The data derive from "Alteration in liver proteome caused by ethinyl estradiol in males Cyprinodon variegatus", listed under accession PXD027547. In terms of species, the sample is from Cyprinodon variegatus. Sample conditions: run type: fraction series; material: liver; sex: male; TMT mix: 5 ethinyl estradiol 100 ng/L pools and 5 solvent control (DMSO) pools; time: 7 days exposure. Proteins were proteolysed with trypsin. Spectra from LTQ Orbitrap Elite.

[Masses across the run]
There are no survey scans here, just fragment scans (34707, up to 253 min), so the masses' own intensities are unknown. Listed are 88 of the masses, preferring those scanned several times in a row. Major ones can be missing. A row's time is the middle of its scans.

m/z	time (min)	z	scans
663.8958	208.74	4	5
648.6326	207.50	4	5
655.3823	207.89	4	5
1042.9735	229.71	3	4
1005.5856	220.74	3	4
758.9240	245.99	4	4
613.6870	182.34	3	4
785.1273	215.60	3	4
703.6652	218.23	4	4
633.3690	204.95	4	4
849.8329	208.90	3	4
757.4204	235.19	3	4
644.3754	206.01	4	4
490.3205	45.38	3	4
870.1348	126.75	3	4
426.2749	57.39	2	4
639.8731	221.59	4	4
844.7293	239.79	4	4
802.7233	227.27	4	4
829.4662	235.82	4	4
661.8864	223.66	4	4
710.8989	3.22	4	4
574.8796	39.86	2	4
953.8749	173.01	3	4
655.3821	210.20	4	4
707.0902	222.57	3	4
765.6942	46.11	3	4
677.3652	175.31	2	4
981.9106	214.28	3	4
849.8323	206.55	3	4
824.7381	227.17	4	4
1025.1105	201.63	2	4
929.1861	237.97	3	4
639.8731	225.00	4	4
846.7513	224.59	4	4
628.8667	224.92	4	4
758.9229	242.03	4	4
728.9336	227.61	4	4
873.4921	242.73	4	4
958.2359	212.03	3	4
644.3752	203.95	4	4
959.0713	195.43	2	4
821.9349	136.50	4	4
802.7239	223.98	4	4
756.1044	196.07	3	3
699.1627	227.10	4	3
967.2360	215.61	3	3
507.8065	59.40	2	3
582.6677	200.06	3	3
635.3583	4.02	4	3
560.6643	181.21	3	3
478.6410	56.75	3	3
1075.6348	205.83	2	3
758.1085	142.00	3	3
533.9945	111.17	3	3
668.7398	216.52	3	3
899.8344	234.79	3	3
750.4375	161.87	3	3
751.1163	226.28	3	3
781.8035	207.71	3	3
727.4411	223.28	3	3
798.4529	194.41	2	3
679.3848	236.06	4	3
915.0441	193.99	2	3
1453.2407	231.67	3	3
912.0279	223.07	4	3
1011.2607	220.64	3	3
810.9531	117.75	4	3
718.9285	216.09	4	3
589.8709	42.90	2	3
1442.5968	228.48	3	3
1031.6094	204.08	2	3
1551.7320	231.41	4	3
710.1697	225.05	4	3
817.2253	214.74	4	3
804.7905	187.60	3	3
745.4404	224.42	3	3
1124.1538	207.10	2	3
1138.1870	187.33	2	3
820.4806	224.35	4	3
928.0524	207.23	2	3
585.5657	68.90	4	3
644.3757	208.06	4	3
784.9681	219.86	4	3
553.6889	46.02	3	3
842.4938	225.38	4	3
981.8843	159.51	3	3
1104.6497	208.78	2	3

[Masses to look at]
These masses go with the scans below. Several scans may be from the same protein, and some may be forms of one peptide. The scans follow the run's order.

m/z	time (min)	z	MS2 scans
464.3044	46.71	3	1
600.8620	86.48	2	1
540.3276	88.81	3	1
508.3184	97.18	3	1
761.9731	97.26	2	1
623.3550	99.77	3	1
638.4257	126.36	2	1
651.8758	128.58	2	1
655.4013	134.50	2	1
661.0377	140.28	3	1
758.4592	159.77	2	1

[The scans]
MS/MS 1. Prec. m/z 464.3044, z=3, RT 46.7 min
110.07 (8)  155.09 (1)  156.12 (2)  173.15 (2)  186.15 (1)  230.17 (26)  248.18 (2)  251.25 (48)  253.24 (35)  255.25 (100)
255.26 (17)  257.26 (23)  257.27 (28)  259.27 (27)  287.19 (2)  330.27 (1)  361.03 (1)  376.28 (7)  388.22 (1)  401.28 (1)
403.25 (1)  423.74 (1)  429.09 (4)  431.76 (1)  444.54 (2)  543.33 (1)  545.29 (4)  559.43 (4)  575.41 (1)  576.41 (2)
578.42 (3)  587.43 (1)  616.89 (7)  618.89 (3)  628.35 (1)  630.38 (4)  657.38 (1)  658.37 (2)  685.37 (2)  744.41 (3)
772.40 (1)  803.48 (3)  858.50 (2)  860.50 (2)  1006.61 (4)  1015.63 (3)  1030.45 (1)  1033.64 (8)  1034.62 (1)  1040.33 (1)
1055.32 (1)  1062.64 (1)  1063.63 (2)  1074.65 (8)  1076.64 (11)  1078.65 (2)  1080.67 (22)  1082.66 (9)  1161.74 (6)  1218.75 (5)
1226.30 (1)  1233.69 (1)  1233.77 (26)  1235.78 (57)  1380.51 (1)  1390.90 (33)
Best match: (+229.16)-GGSNIK(+229.16)K(+229.16) (toss-up)
Peak assignments: 230.17 (whole tag), 287.19 (b1), 376.28 (y1), 403.25 (a3), 545.29 (b4), 630.38 (a5), 658.37 (b5), 1015.63 (b6), 1390.90 (prec)

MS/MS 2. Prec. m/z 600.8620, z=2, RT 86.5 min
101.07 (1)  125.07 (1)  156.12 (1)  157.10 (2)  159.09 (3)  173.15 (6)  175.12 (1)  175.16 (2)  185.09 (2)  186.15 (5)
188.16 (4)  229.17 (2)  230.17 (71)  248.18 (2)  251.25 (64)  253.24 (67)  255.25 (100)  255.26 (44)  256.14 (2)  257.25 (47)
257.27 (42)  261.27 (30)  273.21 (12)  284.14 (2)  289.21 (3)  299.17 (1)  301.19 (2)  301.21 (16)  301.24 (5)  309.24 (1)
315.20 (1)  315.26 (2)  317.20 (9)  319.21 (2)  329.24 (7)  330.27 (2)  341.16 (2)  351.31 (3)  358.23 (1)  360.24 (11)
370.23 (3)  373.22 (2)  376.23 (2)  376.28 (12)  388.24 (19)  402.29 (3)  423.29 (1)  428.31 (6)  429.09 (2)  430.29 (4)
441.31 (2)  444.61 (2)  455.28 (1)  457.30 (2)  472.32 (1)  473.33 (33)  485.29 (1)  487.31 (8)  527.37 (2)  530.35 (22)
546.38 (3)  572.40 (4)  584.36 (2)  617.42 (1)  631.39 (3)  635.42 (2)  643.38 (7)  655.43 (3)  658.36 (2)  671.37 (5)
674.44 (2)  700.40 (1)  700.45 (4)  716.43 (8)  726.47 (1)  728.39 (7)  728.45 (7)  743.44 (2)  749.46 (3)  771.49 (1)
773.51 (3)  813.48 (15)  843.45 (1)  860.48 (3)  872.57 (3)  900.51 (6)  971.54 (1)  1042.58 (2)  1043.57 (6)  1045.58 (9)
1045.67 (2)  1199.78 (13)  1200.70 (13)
Best match: (+229.16)-ASPWGPK(+229.16) (near certain)
Peak assignments: 159.09 (imm W), 230.17 (whole tag), 273.21 (a1), 301.21 (b1), 341.16 (internal-PWG), 360.24 (a2), 370.23 (b2-H2O), 376.28 (y1), 388.24 (b2), 457.30 (a3), 473.33 (y2), 485.29 (b3), 530.35 (y3), 643.38 (a4), 671.37 (b4), 700.40 (a5), 716.43 (y4), 728.39 (b5), 813.48 (y5), 900.51 (y6)

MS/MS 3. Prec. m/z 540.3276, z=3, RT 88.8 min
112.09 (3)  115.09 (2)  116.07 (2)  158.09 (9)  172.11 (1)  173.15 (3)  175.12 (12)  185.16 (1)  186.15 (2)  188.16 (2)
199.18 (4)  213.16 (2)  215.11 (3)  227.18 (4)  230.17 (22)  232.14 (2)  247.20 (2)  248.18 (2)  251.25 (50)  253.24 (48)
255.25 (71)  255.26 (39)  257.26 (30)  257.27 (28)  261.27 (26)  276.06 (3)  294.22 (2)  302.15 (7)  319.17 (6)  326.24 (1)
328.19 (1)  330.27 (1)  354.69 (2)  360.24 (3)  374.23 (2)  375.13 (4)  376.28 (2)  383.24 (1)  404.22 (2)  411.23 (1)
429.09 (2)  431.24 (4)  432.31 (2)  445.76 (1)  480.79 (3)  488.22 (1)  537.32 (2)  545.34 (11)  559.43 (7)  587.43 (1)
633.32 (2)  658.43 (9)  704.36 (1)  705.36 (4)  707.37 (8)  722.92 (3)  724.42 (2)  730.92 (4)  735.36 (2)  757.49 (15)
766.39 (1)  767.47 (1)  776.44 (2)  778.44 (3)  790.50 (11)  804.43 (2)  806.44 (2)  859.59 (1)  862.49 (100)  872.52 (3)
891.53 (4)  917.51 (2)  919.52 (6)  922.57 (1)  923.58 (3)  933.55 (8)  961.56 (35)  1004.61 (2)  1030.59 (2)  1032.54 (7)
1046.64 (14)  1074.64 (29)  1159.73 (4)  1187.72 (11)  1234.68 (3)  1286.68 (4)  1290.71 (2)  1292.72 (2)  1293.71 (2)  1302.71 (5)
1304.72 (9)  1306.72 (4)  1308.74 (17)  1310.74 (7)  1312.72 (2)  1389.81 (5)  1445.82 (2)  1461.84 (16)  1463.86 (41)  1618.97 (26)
Best match: (+229.16)-K(+229.16)C(+57.02)DVILISGR (near certain)
Peak assignments: 112.09 (imm R-NH3), 158.09 (y1-NH3), 175.12 (y1), 215.11 (y2-NH3), 230.17 (whole tag), 232.14 (y2), 294.22 (b1 2+), 302.15 (y3-NH3), 319.17 (y3), 326.24 (internal-VIL), 328.19 (internal-DVI), 374.23 (b2 2+), 375.13 (internal-C(+57.02)DV), 488.22 (internal-C(+57.02)DVI), 545.34 (y5), 559.43 (a1), 587.43 (b1), 658.43 (y6), 757.49 (y7), 862.49 (b3), 872.52 (y8), 961.56 (b4), 1046.64 (a5), 1074.64 (b5), 1159.73 (a6), 1187.72 (b6), 1618.97 (prec)

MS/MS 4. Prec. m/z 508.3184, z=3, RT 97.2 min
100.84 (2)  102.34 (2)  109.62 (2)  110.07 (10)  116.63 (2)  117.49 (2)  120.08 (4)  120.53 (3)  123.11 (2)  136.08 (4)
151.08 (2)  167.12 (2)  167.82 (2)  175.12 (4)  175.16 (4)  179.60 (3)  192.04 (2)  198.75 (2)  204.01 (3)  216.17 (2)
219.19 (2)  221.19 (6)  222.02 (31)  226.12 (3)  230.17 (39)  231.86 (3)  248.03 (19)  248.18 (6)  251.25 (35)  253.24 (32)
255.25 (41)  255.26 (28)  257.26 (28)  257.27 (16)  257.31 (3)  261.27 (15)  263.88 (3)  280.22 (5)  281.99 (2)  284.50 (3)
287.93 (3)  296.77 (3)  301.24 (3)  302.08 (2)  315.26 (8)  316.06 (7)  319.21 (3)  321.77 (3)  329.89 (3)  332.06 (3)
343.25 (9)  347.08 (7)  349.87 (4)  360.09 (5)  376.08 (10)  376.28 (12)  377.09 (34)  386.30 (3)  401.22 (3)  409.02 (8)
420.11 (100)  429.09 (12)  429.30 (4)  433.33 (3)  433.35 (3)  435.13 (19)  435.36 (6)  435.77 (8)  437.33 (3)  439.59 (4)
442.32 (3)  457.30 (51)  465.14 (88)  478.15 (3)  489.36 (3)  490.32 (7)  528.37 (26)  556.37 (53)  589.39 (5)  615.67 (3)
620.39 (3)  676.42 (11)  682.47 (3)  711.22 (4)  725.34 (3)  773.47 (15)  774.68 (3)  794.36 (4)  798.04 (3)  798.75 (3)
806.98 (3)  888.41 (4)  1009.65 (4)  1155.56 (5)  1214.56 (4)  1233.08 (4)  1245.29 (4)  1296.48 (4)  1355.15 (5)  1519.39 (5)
Best match: (+229.16)-INVPPPSVNK(+229.16) (near certain)
Peak assignments: 230.17 (whole tag), 315.26 (a1), 343.25 (b1), 376.28 (y1), 429.30 (a2), 435.77 (y6 2+), 457.30 (b2), 490.32 (y2), 528.37 (a3), 556.37 (b3), 589.39 (y3), 676.42 (y4), 773.47 (y5)

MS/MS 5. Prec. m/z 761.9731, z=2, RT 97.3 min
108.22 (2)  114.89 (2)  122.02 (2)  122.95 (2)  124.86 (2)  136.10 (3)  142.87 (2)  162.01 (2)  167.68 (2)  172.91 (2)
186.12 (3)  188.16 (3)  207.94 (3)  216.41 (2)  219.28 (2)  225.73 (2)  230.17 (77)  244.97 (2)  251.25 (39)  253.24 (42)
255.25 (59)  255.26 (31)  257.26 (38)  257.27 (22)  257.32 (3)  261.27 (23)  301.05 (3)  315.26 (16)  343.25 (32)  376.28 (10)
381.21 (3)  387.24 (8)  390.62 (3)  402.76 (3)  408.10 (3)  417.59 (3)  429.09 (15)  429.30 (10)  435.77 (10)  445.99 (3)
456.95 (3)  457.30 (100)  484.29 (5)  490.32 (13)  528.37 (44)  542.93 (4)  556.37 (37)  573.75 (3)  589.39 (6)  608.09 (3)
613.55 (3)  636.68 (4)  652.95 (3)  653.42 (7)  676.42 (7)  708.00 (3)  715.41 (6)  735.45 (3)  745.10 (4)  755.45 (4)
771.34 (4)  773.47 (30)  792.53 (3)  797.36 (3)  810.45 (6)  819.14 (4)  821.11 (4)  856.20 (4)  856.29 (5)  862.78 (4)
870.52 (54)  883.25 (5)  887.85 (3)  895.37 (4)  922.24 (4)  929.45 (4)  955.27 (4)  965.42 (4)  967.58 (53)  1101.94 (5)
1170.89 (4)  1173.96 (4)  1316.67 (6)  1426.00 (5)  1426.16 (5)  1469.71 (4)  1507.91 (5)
The same neutral mass as scan 4, at another charge and at about the same time. The peaks in common include that scan's b2, b3, y1, y2, y3, y4, y5 and y6 2+.
Best match: (+229.16)-INVPPPSVNK(+229.16) (near certain)
Peak assignments: 230.17 (whole tag), 315.26 (a1), 343.25 (b1), 376.28 (y1), 381.21 (internal-PPSV), 387.24 (y5 2+), 429.30 (a2), 435.77 (y6 2+), 457.30 (b2), 484.29 (y7 2+), 490.32 (y2), 528.37 (a3), 556.37 (b3), 589.39 (y3), 653.42 (b4), 676.42 (y4), 755.45 (y5-H2O), 773.47 (y5), 870.52 (y6), 967.58 (y7)

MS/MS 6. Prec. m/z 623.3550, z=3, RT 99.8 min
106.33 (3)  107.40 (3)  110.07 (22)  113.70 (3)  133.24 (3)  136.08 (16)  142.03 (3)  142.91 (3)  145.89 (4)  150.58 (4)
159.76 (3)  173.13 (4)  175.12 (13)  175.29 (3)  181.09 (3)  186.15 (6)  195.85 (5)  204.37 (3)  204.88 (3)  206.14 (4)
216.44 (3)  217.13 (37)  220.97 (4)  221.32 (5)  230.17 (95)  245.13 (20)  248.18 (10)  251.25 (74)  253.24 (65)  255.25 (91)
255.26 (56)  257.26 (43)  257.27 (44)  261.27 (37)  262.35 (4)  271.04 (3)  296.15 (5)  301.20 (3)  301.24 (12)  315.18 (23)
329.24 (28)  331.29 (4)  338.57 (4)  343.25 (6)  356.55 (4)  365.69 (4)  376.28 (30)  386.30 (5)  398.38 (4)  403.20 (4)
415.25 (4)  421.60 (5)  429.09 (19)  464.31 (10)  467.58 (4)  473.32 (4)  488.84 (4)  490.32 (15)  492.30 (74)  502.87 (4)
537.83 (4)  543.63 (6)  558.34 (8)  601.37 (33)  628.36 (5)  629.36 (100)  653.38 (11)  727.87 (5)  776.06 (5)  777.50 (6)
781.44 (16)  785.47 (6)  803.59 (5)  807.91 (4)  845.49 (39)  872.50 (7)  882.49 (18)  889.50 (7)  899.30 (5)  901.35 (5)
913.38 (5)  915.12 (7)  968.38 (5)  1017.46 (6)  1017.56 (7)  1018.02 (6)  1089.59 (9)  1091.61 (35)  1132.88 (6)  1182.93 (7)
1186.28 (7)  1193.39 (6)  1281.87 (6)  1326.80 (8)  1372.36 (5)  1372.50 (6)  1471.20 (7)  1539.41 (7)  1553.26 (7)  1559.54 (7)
Best match: (+229.16)-VYHPFITGAYNK(+229.16) (near certain)
Peak assignments: 110.07 (imm H), 136.08 (imm Y), 230.17 (whole tag), 301.24 (a1), 315.18 (b3 2+), 329.24 (b1), 376.28 (y1), 464.31 (a2), 490.32 (y2), 492.30 (b2), 601.37 (a3), 629.36 (b3), 653.38 (y3), 781.44 (y5), 882.49 (y6)

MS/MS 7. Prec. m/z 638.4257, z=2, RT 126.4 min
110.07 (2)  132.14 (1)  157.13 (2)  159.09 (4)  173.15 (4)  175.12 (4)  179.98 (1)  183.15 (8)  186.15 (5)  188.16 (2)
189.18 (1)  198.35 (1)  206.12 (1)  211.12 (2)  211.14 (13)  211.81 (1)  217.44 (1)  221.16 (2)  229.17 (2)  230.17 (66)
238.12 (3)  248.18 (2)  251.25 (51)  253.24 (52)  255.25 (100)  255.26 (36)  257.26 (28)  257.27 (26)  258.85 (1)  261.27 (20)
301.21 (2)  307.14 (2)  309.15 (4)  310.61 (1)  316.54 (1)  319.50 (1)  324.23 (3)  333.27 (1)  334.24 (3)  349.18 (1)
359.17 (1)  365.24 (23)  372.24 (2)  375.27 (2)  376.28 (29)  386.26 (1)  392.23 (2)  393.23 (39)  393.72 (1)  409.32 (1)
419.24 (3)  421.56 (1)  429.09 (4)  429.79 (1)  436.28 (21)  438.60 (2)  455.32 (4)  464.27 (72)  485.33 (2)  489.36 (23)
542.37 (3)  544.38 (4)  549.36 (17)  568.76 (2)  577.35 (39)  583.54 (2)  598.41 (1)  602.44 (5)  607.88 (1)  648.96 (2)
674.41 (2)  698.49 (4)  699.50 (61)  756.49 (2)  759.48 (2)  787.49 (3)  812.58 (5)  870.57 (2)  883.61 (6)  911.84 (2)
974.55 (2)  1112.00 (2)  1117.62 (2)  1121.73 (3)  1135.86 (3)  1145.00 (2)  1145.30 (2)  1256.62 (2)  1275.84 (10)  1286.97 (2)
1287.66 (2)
Best match: (+229.16)-YAIPIIK(+229.16) (near certain)
Peak assignments: 230.17 (whole tag), 324.23 (internal-IPI), 365.24 (a1), 376.28 (y1), 393.23 (b1), 436.28 (a2), 464.27 (b2), 489.36 (y2), 549.36 (a3), 577.35 (b3), 602.44 (y3), 674.41 (b4), 699.50 (y4), 787.49 (b5), 812.58 (y5), 883.61 (y6), 1275.84 (prec)

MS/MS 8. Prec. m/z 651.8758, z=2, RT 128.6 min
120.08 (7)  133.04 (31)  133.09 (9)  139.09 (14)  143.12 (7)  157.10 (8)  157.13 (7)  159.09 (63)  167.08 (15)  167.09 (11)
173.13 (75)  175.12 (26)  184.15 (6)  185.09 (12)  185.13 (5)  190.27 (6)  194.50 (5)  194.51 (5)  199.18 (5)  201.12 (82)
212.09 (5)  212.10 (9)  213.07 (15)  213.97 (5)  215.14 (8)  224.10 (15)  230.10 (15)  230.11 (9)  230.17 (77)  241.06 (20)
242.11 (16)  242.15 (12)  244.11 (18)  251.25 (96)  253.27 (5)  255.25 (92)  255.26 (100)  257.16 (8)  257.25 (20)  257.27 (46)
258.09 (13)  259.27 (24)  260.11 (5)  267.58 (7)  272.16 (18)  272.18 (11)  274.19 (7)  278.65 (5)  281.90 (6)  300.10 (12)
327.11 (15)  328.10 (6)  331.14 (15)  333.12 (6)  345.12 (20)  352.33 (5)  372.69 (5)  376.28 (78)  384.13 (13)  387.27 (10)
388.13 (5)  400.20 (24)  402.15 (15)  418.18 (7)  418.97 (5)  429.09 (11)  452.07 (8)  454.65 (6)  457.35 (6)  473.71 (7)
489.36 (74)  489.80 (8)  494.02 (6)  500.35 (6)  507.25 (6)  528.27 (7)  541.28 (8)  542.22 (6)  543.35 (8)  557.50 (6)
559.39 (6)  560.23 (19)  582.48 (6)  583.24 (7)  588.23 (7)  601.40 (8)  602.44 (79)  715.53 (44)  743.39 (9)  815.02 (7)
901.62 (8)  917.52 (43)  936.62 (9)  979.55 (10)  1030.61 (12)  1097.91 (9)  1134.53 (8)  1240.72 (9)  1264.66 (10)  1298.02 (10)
Best match: C(+57.02)PSGWILLK(+229.16) (near certain)
Peak assignments: 133.04 (a1), 159.09 (imm W), 224.10 (internal-PSG-H2O), 230.10 (a2), 230.17 (whole tag), 242.11 (internal-PSG), 258.09 (b2), 327.11 (b3-H2O), 331.14 (internal-SGW), 345.12 (b3), 376.28 (y1), 384.13 (b4-H2O), 402.15 (b4), 489.36 (y2), 541.28 (internal-PSGWI), 560.23 (a5), 588.23 (b5), 602.44 (y3), 715.53 (y4), 901.62 (y5)

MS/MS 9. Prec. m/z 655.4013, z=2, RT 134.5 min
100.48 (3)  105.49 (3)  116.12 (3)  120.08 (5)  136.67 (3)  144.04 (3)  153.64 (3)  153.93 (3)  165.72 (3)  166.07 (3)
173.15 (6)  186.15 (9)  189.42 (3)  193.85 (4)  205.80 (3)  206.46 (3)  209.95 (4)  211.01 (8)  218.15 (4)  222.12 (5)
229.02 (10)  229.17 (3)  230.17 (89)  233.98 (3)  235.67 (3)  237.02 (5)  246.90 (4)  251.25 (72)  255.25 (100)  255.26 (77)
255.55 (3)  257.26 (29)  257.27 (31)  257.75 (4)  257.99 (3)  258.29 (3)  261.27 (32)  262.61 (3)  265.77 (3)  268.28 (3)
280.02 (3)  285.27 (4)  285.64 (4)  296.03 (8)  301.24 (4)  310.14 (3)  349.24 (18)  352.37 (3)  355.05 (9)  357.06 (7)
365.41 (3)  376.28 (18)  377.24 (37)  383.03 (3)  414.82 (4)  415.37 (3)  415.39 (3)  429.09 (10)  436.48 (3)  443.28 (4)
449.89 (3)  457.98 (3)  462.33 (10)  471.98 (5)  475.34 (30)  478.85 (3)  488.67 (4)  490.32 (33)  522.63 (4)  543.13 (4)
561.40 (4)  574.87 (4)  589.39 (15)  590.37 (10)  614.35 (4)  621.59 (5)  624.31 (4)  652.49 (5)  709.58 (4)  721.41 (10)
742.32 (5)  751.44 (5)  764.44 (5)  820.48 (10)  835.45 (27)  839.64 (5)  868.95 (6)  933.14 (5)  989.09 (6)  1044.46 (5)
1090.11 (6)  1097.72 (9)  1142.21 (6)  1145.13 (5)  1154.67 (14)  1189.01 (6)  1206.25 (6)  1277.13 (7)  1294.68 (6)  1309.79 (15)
Best match: (+229.16)-FIVMDVK(+229.16) (near certain)
Peak assignments: 120.08 (imm F), 230.17 (whole tag), 349.24 (a1), 376.28 (y1), 377.24 (b1), 462.33 (a2), 475.34 (y2), 490.32 (b2), 561.40 (a3), 589.39 (b3), 590.37 (y3), 721.41 (y4), 820.48 (y5), 835.45 (b5), 1309.79 (prec)

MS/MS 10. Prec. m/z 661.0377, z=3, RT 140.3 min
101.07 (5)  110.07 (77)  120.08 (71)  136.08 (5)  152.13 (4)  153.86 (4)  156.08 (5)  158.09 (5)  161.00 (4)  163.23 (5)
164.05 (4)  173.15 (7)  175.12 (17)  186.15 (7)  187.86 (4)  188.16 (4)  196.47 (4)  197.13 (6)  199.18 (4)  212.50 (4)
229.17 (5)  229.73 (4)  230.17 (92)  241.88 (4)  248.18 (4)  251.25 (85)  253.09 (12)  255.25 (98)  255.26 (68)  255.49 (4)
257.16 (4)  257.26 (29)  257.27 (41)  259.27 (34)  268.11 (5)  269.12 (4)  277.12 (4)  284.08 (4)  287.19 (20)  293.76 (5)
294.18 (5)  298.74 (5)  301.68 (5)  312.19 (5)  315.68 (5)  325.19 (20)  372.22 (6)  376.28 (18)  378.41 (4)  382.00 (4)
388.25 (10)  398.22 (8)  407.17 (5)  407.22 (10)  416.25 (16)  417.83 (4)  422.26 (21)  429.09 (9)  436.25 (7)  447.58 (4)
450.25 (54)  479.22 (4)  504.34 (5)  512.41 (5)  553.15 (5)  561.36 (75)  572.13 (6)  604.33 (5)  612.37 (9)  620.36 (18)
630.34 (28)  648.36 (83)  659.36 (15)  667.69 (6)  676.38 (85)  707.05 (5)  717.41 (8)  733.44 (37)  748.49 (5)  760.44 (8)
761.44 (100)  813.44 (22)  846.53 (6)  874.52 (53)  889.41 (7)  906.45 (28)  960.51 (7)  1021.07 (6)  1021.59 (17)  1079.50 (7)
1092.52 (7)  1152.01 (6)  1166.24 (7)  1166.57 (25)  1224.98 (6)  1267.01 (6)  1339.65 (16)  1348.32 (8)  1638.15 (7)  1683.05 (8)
Best match: (+229.16)-GYPTLLFFHN(+0.98)GQK(+229.16) (near certain)
Peak assignments: 101.07 (imm Q), 110.07 (imm H), 120.08 (imm F), 136.08 (imm Y), 230.17 (whole tag), 253.09 (internal-HN(+0.98)), 287.19 (b1), 294.18 (internal-PTL-H2O), 312.19 (internal-PTL), 376.28 (y1), 407.22 (y5 2+), 422.26 (a2), 450.25 (b2), 504.34 (y2), 561.36 (y3), 620.36 (a4), 630.34 (b4-H2O), 648.36 (b4), 659.36 (y4-NH3), 676.38 (y4), 733.44 (a5), 761.44 (b5), 813.44 (y5), 846.53 (a6), 874.52 (b6), 960.51 (y6), 1021.59 (b7)

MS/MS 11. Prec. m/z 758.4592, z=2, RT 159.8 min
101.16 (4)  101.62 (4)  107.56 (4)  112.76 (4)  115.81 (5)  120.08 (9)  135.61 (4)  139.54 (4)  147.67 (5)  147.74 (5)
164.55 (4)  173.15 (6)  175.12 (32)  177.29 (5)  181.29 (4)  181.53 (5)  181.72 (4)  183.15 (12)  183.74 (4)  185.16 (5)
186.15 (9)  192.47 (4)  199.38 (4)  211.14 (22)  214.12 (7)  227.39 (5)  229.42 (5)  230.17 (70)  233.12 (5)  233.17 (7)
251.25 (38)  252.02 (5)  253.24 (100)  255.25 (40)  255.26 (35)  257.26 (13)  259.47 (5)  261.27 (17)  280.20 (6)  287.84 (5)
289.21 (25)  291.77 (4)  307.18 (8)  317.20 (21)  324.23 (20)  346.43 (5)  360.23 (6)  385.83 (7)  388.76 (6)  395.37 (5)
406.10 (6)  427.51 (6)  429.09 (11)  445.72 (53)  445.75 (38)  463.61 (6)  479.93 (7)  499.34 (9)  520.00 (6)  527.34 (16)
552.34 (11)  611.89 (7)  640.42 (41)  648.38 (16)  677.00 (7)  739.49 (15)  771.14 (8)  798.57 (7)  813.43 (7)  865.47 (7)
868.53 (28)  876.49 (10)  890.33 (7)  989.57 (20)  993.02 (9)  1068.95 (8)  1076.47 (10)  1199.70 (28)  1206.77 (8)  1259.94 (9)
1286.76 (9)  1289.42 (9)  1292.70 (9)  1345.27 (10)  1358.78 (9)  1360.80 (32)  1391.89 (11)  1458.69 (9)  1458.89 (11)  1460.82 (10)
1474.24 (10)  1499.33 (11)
Best match: (+229.16)-SPLLVEVNFLR (near certain)
Peak assignments: 120.08 (imm F), 175.12 (y1), 230.17 (whole tag), 289.21 (a1), 317.20 (b1), 324.23 (internal-PLL), 499.34 (a3), 527.34 (b3), 552.34 (internal-PLLVE), 640.42 (b4), 648.38 (y5), 739.49 (b5), 868.53 (b6), 876.49 (y7), 989.57 (y8), 1199.70 (y10)

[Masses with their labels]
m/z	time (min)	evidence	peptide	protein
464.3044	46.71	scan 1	(+229.16)-GGSNIK(+229.16)K(+229.16) (uncertain)	Vigilin (A0A3Q2GMX5), if the peptide is right
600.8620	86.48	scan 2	(+229.16)-ASPWGPK(+229.16)	Vigilin (A0A3Q2GMX5)
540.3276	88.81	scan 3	(+229.16)-K(+229.16)C(+57.02)DVILISGR	Vigilin (A0A3Q2GMX5)
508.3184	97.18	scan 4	(+229.16)-INVPPPSVNK(+229.16)	Vigilin (A0A3Q2GMX5)
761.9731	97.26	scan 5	(+229.16)-INVPPPSVNK(+229.16)	Vigilin (A0A3Q2GMX5)
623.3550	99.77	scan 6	(+229.16)-VYHPFITGAYNK(+229.16)	Vigilin (A0A3Q2GMX5)
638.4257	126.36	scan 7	(+229.16)-YAIPIIK(+229.16)	RNA helicase (A0A3Q2DNS6)
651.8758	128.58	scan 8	C(+57.02)PSGWILLK(+229.16)	CD209 antigen-like protein C (A0A3Q2DIJ8)
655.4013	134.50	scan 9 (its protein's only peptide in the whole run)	(+229.16)-FIVMDVK(+229.16)	Epithelial cell adhesion molecule (A0A3Q2GPV6) (rests on one peptide)
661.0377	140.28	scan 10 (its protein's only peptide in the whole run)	(+229.16)-GYPTLLFFHN(+0.98)GQK(+229.16)	Thioredoxin domain-containing protein 5 (A0A3Q2FDT6) (rests on one peptide)
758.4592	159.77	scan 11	(+229.16)-SPLLVEVNFLR	CD209 antigen-like protein C (A0A3Q2DIJ8)

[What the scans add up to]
- Scans 2, 3, 4, 5 and 6: 4 peptides of Vigilin (A0A3Q2GMX5). These scans cover residues 233-244, 257-266, 946-955 and 1262-1268 of its 1270 residues. Scan 1 may belong here too.
- Scans 8 and 11: 2 peptides of CD209 antigen-like protein C (A0A3Q2DIJ8). These scans cover residues 79-89 and 157-165 of its 302 residues.